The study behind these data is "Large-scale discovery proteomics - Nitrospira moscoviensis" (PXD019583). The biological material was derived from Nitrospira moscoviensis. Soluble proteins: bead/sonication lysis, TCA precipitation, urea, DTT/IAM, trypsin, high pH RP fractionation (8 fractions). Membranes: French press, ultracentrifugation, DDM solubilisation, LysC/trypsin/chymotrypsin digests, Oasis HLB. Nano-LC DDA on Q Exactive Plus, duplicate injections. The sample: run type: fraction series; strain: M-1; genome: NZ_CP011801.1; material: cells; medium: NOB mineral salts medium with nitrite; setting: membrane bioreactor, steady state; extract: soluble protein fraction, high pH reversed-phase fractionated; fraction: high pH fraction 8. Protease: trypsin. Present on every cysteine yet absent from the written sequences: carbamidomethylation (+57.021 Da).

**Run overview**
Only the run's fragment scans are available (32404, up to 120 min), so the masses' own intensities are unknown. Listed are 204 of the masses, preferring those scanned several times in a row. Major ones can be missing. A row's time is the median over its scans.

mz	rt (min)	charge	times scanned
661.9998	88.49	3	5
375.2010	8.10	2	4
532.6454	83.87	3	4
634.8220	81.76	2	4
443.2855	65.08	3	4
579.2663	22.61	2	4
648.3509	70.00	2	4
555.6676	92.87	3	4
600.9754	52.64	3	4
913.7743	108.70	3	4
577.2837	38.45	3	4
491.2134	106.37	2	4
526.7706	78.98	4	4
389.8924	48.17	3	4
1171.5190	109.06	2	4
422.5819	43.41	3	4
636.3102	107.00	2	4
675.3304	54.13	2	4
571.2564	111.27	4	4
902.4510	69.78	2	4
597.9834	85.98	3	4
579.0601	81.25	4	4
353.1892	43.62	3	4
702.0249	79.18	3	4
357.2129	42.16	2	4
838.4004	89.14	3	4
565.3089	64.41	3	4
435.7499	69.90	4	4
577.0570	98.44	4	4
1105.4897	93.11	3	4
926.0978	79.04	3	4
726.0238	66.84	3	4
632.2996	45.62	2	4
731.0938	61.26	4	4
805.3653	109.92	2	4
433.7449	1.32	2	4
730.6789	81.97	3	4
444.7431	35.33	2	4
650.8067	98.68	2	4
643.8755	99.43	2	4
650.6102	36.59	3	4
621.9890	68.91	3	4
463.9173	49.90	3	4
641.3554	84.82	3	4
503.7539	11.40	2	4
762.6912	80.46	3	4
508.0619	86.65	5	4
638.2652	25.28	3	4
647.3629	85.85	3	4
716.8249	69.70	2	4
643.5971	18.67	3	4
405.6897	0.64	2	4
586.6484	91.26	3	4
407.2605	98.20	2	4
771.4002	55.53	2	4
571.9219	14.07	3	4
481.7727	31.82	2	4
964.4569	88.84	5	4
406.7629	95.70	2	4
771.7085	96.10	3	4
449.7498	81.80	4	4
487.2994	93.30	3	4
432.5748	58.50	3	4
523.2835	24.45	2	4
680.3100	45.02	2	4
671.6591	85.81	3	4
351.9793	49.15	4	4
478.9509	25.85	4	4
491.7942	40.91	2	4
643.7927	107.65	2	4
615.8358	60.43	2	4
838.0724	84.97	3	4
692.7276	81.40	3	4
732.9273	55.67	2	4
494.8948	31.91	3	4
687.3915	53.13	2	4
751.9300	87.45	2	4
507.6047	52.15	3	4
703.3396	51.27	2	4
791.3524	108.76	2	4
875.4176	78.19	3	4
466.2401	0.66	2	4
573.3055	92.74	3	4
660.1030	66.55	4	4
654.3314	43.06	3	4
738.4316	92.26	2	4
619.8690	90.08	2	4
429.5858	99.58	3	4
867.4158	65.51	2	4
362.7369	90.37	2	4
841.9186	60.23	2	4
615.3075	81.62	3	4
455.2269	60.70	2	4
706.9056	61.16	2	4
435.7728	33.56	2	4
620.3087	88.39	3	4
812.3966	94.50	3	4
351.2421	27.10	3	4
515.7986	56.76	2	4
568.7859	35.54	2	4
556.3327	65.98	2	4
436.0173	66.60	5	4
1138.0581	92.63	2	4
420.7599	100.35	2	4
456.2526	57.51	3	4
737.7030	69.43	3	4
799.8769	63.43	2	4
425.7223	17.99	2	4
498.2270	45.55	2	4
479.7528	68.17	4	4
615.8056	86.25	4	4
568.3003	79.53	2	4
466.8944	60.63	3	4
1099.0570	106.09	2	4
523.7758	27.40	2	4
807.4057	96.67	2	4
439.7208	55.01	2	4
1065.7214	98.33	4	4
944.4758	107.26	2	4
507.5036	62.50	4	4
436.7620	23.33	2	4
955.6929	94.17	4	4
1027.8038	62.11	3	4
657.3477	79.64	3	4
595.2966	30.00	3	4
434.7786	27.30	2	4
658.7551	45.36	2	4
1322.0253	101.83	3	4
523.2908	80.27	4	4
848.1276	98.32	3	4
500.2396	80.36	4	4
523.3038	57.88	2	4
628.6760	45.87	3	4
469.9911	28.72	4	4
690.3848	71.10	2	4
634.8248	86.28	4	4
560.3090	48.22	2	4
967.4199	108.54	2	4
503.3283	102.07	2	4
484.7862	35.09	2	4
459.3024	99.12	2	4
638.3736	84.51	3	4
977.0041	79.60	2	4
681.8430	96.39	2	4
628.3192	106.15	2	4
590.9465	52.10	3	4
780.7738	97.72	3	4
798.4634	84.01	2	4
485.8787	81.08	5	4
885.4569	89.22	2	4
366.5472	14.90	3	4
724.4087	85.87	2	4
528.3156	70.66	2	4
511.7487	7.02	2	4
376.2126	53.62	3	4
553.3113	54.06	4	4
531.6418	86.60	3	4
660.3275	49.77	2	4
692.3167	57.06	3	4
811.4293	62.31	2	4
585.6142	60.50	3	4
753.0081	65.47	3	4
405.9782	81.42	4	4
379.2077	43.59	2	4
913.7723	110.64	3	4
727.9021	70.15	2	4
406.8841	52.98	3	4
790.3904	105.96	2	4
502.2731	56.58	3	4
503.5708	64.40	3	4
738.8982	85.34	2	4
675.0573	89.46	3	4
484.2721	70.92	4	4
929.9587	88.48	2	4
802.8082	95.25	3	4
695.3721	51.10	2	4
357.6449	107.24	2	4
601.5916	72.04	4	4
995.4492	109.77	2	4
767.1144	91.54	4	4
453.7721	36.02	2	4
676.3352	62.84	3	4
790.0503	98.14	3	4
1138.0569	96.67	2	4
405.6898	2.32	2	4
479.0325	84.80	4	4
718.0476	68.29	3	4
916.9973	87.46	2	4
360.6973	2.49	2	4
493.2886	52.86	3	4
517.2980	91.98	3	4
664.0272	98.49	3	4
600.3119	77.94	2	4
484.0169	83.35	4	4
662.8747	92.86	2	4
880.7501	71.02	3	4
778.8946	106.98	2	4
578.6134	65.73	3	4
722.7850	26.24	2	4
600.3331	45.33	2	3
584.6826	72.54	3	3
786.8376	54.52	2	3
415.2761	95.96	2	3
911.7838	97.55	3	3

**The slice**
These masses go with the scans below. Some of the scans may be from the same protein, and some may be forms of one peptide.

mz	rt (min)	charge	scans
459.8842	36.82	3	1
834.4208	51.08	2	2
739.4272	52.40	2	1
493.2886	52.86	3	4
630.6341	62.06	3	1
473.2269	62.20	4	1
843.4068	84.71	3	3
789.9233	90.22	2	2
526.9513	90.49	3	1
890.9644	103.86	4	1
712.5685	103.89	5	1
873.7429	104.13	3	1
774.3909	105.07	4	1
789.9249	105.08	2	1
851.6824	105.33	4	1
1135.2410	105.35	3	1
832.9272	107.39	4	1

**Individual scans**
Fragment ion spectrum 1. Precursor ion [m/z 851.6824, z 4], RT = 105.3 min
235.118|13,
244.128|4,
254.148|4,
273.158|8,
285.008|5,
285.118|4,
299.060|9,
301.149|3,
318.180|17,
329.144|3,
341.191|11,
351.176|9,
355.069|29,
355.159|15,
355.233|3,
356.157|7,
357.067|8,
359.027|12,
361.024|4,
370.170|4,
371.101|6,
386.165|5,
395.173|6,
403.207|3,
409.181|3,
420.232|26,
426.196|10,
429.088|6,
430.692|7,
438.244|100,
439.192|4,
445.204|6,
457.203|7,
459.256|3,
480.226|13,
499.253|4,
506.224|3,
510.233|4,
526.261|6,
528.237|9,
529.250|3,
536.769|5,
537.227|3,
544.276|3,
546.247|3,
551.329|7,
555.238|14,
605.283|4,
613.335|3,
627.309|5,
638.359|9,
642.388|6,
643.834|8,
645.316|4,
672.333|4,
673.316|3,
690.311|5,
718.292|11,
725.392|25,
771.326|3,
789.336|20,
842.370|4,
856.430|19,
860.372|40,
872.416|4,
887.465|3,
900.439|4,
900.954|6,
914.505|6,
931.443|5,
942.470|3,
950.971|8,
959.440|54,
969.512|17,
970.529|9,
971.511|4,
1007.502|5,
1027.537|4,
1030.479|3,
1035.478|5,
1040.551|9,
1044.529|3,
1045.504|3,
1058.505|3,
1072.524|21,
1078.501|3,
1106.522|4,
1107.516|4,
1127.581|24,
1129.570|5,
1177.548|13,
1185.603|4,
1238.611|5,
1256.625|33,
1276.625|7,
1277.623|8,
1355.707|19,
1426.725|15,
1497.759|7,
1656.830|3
Best hit: AFVPGAEAEYAAVLITGSGTAAVESALMSSIPHGK at M+1
ID confidence: firm
Also possible: none in contention
Protein: 2-aminoethylphosphonate--pyruvate transaminase (phnW, A0A0K2G858)
Peak annotations:
244.13 → internal-TAA
254.15 → internal-VPG
301.15 → internal-GTAA
318.18 → b3
329.14 → internal-GAEA
341.19 → y3
355.16 → internal-PGAE
355.23 → internal-AAVL
420.23 → y4-H2O
426.20 → internal-PGAEA
438.24 → y4
551.33 → y5
555.24 → internal-PGAEAE
638.36 → y6
672.33 → b7
725.39 → y7
856.43 → y8
872.42 → b9
887.47 → y27+++
900.44 → y19++
942.47 → y20-NH3++
950.97 → y20++
969.51 → y9
1007.50 → y21++
1035.48 → b10
1040.55 → y10
1106.52 → b11
1107.52 → b11 iso1
1127.58 → y11
1177.55 → b12
1238.61 → y12-H2O
1256.63 → y12
1276.63 → b13
1277.62 → b13 iso1
1355.71 → y13
1426.73 → y14
1497.76 → y15

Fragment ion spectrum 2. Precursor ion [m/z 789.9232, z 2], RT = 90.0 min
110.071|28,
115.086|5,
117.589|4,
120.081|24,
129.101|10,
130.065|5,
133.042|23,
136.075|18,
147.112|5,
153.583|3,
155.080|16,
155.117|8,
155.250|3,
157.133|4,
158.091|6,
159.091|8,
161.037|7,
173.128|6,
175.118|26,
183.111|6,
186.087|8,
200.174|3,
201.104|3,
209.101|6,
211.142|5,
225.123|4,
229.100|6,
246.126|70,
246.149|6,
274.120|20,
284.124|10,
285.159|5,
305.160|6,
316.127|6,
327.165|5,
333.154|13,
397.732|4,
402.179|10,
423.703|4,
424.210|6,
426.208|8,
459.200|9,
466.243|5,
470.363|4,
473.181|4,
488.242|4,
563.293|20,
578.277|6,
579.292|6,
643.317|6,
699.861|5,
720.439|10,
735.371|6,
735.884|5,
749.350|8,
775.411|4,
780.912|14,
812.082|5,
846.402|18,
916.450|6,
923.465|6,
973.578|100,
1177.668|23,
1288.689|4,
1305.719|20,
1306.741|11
Best hit: CIQGFPGVSFVLVR
ID confidence: good
Also possible: none in contention
Protein: 2-aminoethylphosphonate--pyruvate transaminase (phnW, A0A0K2G858)
Peak annotations:
120.08 → immonium F
133.04 → a1
155.08 → internal-PG
158.09 → y1-NH3
175.12 → y1
186.09 → internal-QG
246.13 → a2
274.12 → b2
333.15 → internal-QGF
402.18 → b3
459.20 → b4
720.44 → y6
780.91 → prec-H2O++
973.58 → y9
1177.67 → y11
1288.69 → y12-NH3
1305.72 → y12

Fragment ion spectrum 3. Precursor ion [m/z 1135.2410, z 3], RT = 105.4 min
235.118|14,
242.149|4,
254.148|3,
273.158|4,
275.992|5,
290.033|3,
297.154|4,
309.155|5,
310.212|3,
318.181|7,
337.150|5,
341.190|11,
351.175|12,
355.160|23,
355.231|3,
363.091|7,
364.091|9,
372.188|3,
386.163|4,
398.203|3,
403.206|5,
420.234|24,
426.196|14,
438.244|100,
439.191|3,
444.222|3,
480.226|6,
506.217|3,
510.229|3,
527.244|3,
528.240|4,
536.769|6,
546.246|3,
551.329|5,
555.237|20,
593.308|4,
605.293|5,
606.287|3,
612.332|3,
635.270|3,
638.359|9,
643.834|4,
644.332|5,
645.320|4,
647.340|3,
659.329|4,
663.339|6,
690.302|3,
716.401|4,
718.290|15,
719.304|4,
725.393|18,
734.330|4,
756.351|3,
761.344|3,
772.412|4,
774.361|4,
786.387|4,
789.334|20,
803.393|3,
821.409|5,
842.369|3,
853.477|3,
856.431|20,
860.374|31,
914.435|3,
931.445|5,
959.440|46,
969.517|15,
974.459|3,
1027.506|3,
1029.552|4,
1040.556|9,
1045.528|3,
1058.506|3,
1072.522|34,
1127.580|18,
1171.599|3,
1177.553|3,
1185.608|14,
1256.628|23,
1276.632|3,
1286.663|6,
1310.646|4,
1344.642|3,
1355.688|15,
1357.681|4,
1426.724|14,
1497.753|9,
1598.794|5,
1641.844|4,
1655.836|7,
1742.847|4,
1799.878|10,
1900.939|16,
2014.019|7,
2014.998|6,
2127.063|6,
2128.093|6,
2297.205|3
Best hit: AFVPGAEAEYAAVLITGSGTAAVESALMSSIPHGK at M+1
ID confidence: firm
Also possible: none in contention
Protein: 2-aminoethylphosphonate--pyruvate transaminase (phnW, A0A0K2G858)
Peak annotations:
242.15 → internal-AAV
254.15 → internal-VPG
318.18 → b3
341.19 → y3
355.16 → internal-PGAE
355.23 → internal-AAVL
420.23 → y4-H2O
426.20 → internal-PGAEA
438.24 → y4
551.33 → y5
555.24 → internal-PGAEAE
638.36 → y6
725.39 → y7
856.43 → y8
969.52 → y9
1040.56 → y10
1127.58 → y11
1177.55 → b12
1256.63 → y12
1276.63 → b13
1355.69 → y13
1357.68 → y28-NH3++
1426.72 → y14
1497.75 → y15
1598.79 → y16
1655.84 → y17
1742.85 → y18
1799.88 → y19
1900.94 → y20
2014.02 → y21
2297.21 → y24

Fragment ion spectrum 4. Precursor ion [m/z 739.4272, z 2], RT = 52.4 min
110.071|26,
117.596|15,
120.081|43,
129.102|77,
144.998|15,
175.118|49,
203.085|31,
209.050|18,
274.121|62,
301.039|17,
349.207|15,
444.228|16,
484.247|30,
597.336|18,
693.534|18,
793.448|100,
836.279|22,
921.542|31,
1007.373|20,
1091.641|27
Best hit: MAALGIKPVLPPDR
ID confidence: firm
Also possible: none in contention
Protein: 2-aminoethylphosphonate--pyruvate transaminase (phnW, A0A0K2G858)
Peak annotations:
175.12 → y1
203.09 → b2
274.12 → b3
444.23 → b5
484.25 → y4
597.34 → y5
793.45 → y7
921.54 → y8
1091.64 → y10

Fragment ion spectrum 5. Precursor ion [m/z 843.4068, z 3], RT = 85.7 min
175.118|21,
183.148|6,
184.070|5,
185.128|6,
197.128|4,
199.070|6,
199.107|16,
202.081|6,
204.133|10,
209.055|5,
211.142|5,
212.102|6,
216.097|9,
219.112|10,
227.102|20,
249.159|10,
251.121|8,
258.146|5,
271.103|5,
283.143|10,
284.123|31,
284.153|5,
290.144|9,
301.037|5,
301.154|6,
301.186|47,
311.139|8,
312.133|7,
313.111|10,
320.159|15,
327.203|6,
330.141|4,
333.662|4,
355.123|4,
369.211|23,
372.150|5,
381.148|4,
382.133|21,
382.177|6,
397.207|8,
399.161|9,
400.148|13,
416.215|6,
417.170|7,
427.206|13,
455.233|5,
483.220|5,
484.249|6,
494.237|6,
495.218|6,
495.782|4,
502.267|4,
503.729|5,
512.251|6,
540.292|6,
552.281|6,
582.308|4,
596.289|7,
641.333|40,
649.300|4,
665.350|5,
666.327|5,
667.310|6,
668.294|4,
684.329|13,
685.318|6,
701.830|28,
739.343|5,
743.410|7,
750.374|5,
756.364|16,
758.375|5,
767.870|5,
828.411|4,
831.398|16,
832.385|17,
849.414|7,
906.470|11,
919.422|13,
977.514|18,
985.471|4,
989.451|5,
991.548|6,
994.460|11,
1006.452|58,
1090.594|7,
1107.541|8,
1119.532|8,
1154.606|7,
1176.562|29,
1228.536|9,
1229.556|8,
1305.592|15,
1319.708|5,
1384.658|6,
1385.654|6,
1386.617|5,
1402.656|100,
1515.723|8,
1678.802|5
Best hit: QSNSITAFYLPEGISYDTLHDR at M+1
ID confidence: firm
Also possible: none in contention
Protein: 2-aminoethylphosphonate--pyruvate transaminase (phnW, A0A0K2G858)
Peak annotations:
175.12 → y1
183.15 → internal-LP-CO
184.07 → internal-SN-H2O
199.07 → b2-NH3
199.11 → internal-PE-CO
202.08 → internal-SN
211.14 → internal-LP
216.10 → b2
219.11 → internal-AF
227.10 → internal-PE
258.15 → internal-GIS
283.14 → internal-FY-CO
284.12 → internal-PEG
290.14 → y2
311.14 → internal-FY
312.13 → b3-H2O
313.11 → b3-NH3
320.16 → internal-TAF
330.14 → b3
382.18 → internal-AFY
397.21 → internal-LPEG
399.16 → b4-H2O
400.15 → b4-NH3
416.22 → internal-NSIT
417.17 → b4
427.21 → y3
483.22 → internal-TAFY
495.22 → y8-NH3++
503.73 → y8++
512.25 → b5-H2O
540.29 → y4
641.33 → y5
684.33 → b7-H2O
685.32 → b7-NH3
701.83 → y12++
739.34 → y6-NH3
756.36 → y6
758.38 → y13++
831.40 → b8-H2O
832.39 → b8-NH3
849.41 → b8
919.42 → y7
994.46 → b9-H2O
1006.45 → y8
1107.54 → b10-H2O
1119.53 → y9
1176.56 → y10
1305.59 → y11
1384.66 → y12-H2O
1385.65 → y12-H2O iso1
1402.66 → y12
1515.72 → y13
1678.80 → y14

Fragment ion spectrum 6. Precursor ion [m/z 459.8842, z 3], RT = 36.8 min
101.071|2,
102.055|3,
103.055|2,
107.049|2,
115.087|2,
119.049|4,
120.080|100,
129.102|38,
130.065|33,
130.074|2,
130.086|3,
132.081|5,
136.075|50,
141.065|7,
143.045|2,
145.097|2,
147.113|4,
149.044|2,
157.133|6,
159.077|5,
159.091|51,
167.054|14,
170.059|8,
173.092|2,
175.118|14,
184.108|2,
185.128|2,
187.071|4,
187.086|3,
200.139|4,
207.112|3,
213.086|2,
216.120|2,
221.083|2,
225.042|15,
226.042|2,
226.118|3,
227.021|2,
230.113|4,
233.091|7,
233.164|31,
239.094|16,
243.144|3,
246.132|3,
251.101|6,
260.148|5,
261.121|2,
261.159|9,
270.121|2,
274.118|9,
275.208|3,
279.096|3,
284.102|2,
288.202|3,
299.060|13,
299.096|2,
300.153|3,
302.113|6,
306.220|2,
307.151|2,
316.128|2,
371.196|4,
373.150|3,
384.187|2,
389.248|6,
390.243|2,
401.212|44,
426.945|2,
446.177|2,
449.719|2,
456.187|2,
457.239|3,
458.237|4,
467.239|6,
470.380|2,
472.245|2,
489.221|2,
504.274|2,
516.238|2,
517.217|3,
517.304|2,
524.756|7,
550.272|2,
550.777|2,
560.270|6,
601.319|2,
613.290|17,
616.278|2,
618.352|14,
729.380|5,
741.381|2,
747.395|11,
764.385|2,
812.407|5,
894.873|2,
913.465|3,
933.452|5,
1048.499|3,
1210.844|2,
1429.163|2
Best hit: YDWTAKPDPER
ID confidence: firm
Also possible: none in contention
Protein: 2-aminoethylphosphonate--pyruvate transaminase (phnW, A0A0K2G858)
Peak annotations:
102.06 → immonium E
136.08 → immonium Y
159.09 → immonium W
175.12 → y1
251.10 → a2
279.10 → b2
307.15 → y5++
371.20 → y6++
384.19 → y3-NH3
401.21 → y3
457.24 → y8++
489.22 → b8++
516.24 → y4
550.27 → y9++
550.78 → y9++ iso1
613.29 → y5
741.38 → y6
913.47 → y8
Likely also present: FLADWETQNKK/3 at m/z 460.57, with y1 147.11, b2 261.16, y2 275.21, y3 389.25, y4 517.30, y5 618.35, y6 747.40, y8 1048.50

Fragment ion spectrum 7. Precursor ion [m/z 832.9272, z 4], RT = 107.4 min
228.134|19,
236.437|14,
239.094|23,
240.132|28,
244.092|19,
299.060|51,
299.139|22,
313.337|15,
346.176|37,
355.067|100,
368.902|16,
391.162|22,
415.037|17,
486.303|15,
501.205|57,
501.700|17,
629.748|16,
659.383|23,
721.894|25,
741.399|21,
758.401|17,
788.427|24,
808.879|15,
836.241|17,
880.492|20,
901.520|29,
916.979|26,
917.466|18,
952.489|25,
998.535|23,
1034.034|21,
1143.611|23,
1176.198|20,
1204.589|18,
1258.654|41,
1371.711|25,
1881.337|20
Best hit: GTVPFTPAVQVYYAFNEALDELLEEGVAKR at M+2
ID confidence: good
Also possible: none in contention
Protein: 2-aminoethylphosphonate--pyruvate transaminase (phnW, A0A0K2G858)
Peak annotations:
228.13 → internal-GVA
240.13 → b3-H2O
346.18 → internal-PFT
391.16 → internal-FNE
659.38 → y6
721.89 → y13++
788.43 → y7
901.52 → y8
916.98 → y16++
952.49 → y17++
998.54 → b10
1034.03 → y18++
1258.65 → y11

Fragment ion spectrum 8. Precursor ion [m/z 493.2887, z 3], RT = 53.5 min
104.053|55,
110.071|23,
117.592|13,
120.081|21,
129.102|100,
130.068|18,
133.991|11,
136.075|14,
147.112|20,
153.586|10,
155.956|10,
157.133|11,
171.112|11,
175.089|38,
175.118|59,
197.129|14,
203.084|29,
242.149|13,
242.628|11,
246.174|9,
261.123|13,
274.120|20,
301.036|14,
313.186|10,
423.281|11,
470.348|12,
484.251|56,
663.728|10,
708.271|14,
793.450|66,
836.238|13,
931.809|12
Same neutral mass as scan 4, at another charge. Recurring here: that scan's b2, b3, y1, y4 and y7.
Best hit: MAALGIKPVLPPDR
ID confidence: good
Also possible: none in contention
Protein: 2-aminoethylphosphonate--pyruvate transaminase (phnW, A0A0K2G858)
Peak annotations:
104.05 → immonium M
171.11 → internal-LG
175.09 → a2
175.12 → y1
197.13 → internal-PV
203.08 → b2
242.15 → internal-ALG
242.63 → y4++
274.12 → b3
313.19 → internal-AALG
484.25 → y4
793.45 → y7

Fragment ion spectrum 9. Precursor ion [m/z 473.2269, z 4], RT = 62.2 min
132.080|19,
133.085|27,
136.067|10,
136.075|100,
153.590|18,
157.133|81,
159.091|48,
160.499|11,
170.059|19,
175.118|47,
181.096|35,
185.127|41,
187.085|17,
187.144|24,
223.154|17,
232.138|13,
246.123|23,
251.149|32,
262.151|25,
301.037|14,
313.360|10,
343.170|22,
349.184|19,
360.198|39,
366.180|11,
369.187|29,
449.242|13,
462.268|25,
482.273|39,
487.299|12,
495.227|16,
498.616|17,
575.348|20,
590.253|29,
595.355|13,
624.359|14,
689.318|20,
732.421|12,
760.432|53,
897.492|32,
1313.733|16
Best hit: SWYLHLTHYVDDQGR
ID confidence: good
Also possible: none in contention
Protein: 2-aminoethylphosphonate--pyruvate transaminase (phnW, A0A0K2G858)
Peak annotations:
136.08 → immonium Y
159.09 → immonium W
175.12 → y1
232.14 → y2
246.12 → a2
343.17 → y3-NH3
360.20 → y3
495.23 → y8++
590.25 → y5
689.32 → y6

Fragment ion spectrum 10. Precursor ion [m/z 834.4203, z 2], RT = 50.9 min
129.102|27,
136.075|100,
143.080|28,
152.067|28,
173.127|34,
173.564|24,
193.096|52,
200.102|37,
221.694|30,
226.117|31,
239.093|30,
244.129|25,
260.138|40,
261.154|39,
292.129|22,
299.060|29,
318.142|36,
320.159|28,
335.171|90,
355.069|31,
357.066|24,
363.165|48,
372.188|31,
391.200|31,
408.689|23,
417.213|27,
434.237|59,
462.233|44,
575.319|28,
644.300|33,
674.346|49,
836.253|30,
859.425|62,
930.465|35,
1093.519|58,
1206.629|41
Best hit: AAGYVIYAGQGNLENK
ID confidence: firm
Also possible: none in contention
Protein: 2-aminoethylphosphonate--pyruvate transaminase (phnW, A0A0K2G858)
Peak annotations:
129.10 → y1-H2O
136.08 → immonium Y
143.08 → b2
200.10 → b3
244.13 → y2-NH3
261.15 → y2
292.13 → internal-AGY
320.16 → internal-GYV
335.17 → a4
363.17 → b4
372.19 → y3-H2O
434.24 → a5
462.23 → b5
575.32 → b6
674.35 → y6
859.43 → y8
930.47 → y9
1093.52 → y10
1206.63 → y11

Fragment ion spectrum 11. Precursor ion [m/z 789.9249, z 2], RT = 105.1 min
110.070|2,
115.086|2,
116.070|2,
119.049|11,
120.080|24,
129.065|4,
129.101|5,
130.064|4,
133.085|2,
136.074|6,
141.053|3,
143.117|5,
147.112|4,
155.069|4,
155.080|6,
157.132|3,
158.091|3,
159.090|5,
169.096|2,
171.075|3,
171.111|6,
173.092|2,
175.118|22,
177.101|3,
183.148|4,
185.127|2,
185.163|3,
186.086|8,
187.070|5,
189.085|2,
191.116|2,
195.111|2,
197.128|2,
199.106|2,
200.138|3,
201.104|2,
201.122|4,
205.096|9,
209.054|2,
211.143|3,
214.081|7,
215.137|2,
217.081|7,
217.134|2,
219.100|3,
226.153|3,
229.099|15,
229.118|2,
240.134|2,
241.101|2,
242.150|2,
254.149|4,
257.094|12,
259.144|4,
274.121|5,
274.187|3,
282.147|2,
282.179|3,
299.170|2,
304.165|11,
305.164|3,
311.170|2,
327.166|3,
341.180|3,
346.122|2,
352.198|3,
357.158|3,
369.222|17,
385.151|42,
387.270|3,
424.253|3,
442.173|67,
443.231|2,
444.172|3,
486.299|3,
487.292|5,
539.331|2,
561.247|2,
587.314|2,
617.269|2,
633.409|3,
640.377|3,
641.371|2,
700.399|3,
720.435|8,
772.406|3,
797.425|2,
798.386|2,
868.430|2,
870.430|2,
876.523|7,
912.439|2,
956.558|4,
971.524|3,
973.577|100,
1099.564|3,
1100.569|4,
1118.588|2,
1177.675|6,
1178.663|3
The same precursor as scan 2, but 15 min later. Shared peaks include that scan's b2, y1, y6, y9 and y11.
Best hit: CIQGFPGVSFVLVR
ID confidence: firm
Also possible: none in contention
Protein: 2-aminoethylphosphonate--pyruvate transaminase (phnW, A0A0K2G858)
Peak annotations:
120.08 → immonium F
155.08 → internal-PG
158.09 → y1-NH3
175.12 → y1
177.10 → internal-GF-CO
186.09 → internal-QG
205.10 → internal-GF
242.15 → internal-IQ
254.15 → internal-PGV
274.12 → b2
274.19 → y2
299.17 → internal-IQG
341.18 → internal-PGVS
385.15 → b3-NH3
387.27 → y3
442.17 → b4-NH3
487.29 → y9++
587.31 → internal-PGVSFV
633.41 → y5
720.44 → y6
876.52 → y8
956.56 → y9-NH3
973.58 → y9
1177.68 → y11

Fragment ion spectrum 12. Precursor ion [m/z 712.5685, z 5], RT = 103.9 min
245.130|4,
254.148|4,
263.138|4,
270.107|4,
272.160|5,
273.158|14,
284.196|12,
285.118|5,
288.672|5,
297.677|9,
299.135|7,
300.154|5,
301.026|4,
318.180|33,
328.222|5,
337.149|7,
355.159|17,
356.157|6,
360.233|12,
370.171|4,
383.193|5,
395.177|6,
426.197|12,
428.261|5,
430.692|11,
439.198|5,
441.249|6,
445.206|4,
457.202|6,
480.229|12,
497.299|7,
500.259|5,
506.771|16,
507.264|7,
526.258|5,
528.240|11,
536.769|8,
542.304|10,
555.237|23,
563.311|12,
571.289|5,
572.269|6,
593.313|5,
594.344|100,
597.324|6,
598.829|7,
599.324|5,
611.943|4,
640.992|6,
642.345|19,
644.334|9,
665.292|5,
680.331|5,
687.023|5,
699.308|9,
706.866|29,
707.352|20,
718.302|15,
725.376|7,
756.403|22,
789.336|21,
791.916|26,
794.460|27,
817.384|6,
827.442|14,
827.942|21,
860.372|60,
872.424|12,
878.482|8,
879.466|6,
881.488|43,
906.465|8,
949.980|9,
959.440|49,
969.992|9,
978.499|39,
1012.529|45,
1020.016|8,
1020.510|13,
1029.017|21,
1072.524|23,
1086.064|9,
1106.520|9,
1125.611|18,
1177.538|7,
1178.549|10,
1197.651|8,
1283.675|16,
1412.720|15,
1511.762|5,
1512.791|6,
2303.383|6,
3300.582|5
Best hit: AFVPGAEAEYAAVLITGSGTAAVESALMSSIPHGKR
ID confidence: firm
Also possible: none in contention
Protein: 2-aminoethylphosphonate--pyruvate transaminase (phnW, A0A0K2G858)
Peak annotations:
245.13 → internal-LM
254.15 → internal-VPG
272.16 → internal-ITG
284.20 → internal-AVL
297.68 → y5++
300.15 → internal-AVE
318.18 → b3
328.22 → internal-LIT
355.16 → internal-PGAE
360.23 → y3
426.20 → internal-PGAEA
441.25 → y8++
497.30 → y4
506.77 → y9++
555.24 → internal-PGAEAE
563.31 → y10++
594.34 → y5
598.83 → y11++
642.35 → y12++
706.87 → y13++
756.40 → y14++
791.92 → y15++
794.46 → y7
827.44 → y16++
827.94 → y16++ iso1
872.42 → b9
881.49 → y8
906.47 → y18++
949.98 → y19++
969.99 → y20-NH3++
978.50 → y20++
1012.53 → y9
1020.02 → y21-H2O++
1020.51 → y21-NH3++
1029.02 → y21++
1106.52 → b11
1125.61 → y10
1177.54 → b12
1178.55 → b12 iso1
1283.68 → y12
1412.72 → y13

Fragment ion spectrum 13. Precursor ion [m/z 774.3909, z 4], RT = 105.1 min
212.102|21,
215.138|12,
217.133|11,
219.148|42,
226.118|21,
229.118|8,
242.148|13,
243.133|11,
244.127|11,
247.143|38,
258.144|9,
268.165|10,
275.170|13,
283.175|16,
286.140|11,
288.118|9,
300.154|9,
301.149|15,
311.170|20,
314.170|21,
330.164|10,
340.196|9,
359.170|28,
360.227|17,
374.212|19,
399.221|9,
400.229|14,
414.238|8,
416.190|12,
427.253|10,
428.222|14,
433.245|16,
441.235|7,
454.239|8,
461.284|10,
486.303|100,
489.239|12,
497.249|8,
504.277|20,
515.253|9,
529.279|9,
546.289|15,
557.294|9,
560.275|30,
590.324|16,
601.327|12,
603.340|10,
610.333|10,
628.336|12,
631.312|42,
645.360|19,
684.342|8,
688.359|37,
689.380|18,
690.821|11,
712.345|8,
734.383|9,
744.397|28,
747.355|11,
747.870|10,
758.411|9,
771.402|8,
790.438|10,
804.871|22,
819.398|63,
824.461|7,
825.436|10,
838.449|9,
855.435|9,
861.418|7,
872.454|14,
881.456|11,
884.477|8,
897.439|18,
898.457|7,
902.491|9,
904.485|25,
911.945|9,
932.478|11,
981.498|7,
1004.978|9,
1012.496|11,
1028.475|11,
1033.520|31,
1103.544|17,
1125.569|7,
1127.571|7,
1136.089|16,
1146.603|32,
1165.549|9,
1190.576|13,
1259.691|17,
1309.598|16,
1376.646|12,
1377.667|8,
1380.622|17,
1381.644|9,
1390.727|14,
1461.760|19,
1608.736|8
Best hit: VFIVDAISGLAGETIDIAGSHMYMVAGTAGK
ID confidence: firm
Also possible: none in contention
Protein: 2-aminoethylphosphonate--pyruvate transaminase (phnW, A0A0K2G858)
Peak annotations:
219.15 → a2
242.15 → internal-GLA
244.13 → y6-NH3++
247.14 → b2
258.14 → y3-NH3
275.17 → y3
286.14 → internal-VDA
288.12 → internal-GET
300.15 → internal-DAI
301.15 → internal-AGTA
330.16 → internal-TID
360.23 → b3
399.22 → internal-IVDA
433.25 → y5
504.28 → y6
603.34 → y7
645.36 → b6
690.82 → y14++
734.38 → y8
747.36 → y15++
804.87 → y16++
861.42 → y17++
884.48 → b9-H2O
897.44 → y9
902.49 → b9
911.95 → y18++
1004.98 → y20++
1028.48 → y10
1125.57 → y23++
1165.55 → y11
1309.60 → y13
1380.62 → y14
1608.74 → y16

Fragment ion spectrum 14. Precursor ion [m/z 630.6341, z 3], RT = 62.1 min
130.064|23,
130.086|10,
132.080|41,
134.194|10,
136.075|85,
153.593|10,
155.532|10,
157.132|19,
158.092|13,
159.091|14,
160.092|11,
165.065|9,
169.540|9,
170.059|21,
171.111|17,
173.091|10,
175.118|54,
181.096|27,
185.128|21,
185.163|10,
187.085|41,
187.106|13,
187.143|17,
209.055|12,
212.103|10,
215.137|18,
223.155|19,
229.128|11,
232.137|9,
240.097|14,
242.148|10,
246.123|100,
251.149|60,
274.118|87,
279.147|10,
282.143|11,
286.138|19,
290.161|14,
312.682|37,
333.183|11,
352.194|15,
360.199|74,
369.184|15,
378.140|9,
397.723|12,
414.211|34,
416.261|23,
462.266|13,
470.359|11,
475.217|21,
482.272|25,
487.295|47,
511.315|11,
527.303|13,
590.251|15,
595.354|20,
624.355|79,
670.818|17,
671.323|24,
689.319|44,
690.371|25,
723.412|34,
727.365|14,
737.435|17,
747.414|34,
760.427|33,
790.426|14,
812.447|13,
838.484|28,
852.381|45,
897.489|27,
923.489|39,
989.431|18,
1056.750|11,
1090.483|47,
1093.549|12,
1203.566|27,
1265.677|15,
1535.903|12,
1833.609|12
The same neutral mass as scan 9, at another charge and at about the same time. Recurring here: that scan's y1, y2, y3, y5 and y6.
Best hit: SWYLHLTHYVDDQGR
ID confidence: firm
Also possible: none in contention
Protein: 2-aminoethylphosphonate--pyruvate transaminase (phnW, A0A0K2G858)
Peak annotations:
136.08 → immonium Y
158.09 → y1-NH3
159.09 → immonium W
175.12 → y1
232.14 → y2
246.12 → a2
274.12 → b2
352.19 → internal-HLT
360.20 → y3
414.21 → internal-YLH
475.22 → y4
590.25 → y5
670.82 → y11++
671.32 → y6-H2O
689.32 → y6
727.37 → y12++
852.38 → y7
989.43 → y8
1090.48 → y9
1203.57 → y10
Likely also present: RPDLLQAEQTLHAAVAR/3 at m/z 630.35, with b3 369.18, y4 416.26, b4 482.27, y5 487.30, b5 595.35, y6 624.36, b6 723.41, y7 737.44, y8 838.48, b8 923.49, b11 1265.68

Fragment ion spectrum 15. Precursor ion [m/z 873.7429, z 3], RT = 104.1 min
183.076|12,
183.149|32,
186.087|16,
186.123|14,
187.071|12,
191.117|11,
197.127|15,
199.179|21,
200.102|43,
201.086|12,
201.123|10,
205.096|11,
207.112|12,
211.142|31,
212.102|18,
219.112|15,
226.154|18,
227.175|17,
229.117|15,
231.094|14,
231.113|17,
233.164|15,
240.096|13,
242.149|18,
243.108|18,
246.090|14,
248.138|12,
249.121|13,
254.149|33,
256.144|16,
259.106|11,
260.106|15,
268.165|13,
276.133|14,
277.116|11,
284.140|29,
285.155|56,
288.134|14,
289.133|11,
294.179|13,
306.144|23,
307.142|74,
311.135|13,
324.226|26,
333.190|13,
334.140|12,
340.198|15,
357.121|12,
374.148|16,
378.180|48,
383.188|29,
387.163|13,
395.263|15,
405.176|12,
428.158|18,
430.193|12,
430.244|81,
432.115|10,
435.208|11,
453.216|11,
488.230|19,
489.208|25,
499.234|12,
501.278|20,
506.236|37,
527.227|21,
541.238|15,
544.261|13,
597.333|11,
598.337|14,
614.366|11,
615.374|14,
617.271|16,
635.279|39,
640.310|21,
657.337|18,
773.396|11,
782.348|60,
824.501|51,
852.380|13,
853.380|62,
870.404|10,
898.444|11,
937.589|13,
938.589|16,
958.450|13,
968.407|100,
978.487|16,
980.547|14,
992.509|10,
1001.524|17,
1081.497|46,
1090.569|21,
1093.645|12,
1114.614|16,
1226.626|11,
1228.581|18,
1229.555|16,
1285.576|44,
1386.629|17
Best hit: VANMGALTEAQFTGFLDAFEQACK
ID confidence: firm
Also possible: none in contention
Protein: 2-aminoethylphosphonate--pyruvate transaminase (phnW, A0A0K2G858)
Peak annotations:
242.15 → internal-GAL
260.11 → internal-MGA
285.16 → b3
288.13 → internal-FTG-H2O
289.13 → y2-H2O
306.14 → internal-FTG
307.14 → y2
334.14 → internal-DAF
374.15 → internal-ANMG
378.18 → y3
387.16 → internal-FEQ-H2O
405.18 → internal-FEQ
430.19 → internal-TEAQ
488.23 → y4-H2O
489.21 → y4-NH3
506.24 → y4
527.23 → b6-NH3
544.26 → b6
617.27 → y5-H2O
635.28 → y5
640.31 → b7-NH3
657.34 → b7
782.35 → y6
853.38 → y7
870.40 → b9-NH3
968.41 → y8
1081.50 → y9
1285.58 → y11
1386.63 → y12

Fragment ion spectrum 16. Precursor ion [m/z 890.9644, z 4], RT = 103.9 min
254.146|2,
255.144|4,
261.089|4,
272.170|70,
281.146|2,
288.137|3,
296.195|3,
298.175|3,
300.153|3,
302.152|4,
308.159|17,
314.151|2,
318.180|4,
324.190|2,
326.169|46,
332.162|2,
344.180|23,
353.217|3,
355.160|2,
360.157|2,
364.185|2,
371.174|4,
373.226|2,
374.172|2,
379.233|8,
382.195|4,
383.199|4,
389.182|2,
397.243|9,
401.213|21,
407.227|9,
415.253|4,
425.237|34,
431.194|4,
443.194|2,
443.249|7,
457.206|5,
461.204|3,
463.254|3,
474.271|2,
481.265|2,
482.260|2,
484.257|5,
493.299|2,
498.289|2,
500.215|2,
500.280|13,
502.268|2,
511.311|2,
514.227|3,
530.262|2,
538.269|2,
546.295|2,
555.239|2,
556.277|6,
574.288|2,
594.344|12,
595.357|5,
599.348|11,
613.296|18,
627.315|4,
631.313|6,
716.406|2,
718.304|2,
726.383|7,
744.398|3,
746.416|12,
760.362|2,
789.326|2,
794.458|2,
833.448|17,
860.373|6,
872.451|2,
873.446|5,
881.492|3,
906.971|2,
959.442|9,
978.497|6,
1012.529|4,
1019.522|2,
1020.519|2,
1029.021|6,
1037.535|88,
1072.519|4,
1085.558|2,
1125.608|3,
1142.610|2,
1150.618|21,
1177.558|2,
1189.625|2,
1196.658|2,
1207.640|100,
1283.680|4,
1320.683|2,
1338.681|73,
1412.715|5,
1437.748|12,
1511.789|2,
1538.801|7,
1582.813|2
Best hit: AFVPGAEAEYAAVLITGSGTAAVESALMSSIPHGKR at M+2
ID confidence: good
Also possible: none in contention
Protein: 2-aminoethylphosphonate--pyruvate transaminase (phnW, A0A0K2G858)
Peak annotations:
318.18 → b3
594.34 → y5
794.46 → y7
881.49 → y8
978.50 → y20++
1012.53 → y9
1029.02 → y21++
1085.56 → y22++
1125.61 → y10
1196.66 → y11
1283.68 → y12
1412.72 → y13
1511.79 → y14

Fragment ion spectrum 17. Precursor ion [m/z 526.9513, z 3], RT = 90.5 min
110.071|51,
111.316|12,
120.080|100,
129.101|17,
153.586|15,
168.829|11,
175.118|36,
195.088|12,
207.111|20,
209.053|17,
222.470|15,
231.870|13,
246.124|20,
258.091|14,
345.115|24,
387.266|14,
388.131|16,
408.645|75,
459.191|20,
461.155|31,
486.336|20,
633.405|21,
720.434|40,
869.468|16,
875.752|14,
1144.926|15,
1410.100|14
The same neutral mass as scan 11, in a different charge state, but 15 min earlier. Recurring here: that scan's y1, y3, y5 and y6.
Best hit: CIQGFPGVSFVLVR
ID confidence: good
Also possible: none in contention
Protein: 2-aminoethylphosphonate--pyruvate transaminase (phnW, A0A0K2G858)
Peak annotations:
120.08 → immonium F
175.12 → y1
246.12 → a2
387.27 → y3
486.34 → y4
633.41 → y5
720.43 → y6

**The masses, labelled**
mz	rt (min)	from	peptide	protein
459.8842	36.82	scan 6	YDWTAKPDPER	phnW
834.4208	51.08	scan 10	AAGYVIYAGQGNLENK	phnW
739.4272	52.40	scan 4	MAALGIKPVLPPDR	phnW
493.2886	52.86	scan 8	MAALGIKPVLPPDR	phnW
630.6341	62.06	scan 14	SWYLHLTHYVDDQGR	phnW
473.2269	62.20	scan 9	SWYLHLTHYVDDQGR	phnW
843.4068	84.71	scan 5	QSNSITAFYLPEGISYDTLHDR at M+1	phnW
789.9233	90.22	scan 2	CIQGFPGVSFVLVR	phnW
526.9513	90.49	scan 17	CIQGFPGVSFVLVR	phnW
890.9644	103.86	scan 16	AFVPGAEAEYAAVLITGSGTAAVESALMSSIPHGKR at M+2	phnW
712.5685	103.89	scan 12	AFVPGAEAEYAAVLITGSGTAAVESALMSSIPHGKR	phnW
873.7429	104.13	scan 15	VANMGALTEAQFTGFLDAFEQACK	phnW
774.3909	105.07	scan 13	VFIVDAISGLAGETIDIAGSHMYMVAGTAGK	phnW
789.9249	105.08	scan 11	CIQGFPGVSFVLVR	phnW
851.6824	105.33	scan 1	AFVPGAEAEYAAVLITGSGTAAVESALMSSIPHGK at M+1	phnW
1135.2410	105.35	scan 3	AFVPGAEAEYAAVLITGSGTAAVESALMSSIPHGK at M+1	phnW
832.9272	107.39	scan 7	GTVPFTPAVQVYYAFNEALDELLEEGVAKR at M+2	phnW

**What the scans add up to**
- Scans 1, 2, 3, 4, 5, 6, 7, 8, 9, 10, 11, 12, 13, 14, 15, 16 and 17: 11 peptides of 2-aminoethylphosphonate--pyruvate transaminase (phnW, A0A0K2G858). These scans cover residues 45-80, 109-119, 161-205, 219-263, 278-313, 316-331 and 335-358 of its 360 residues.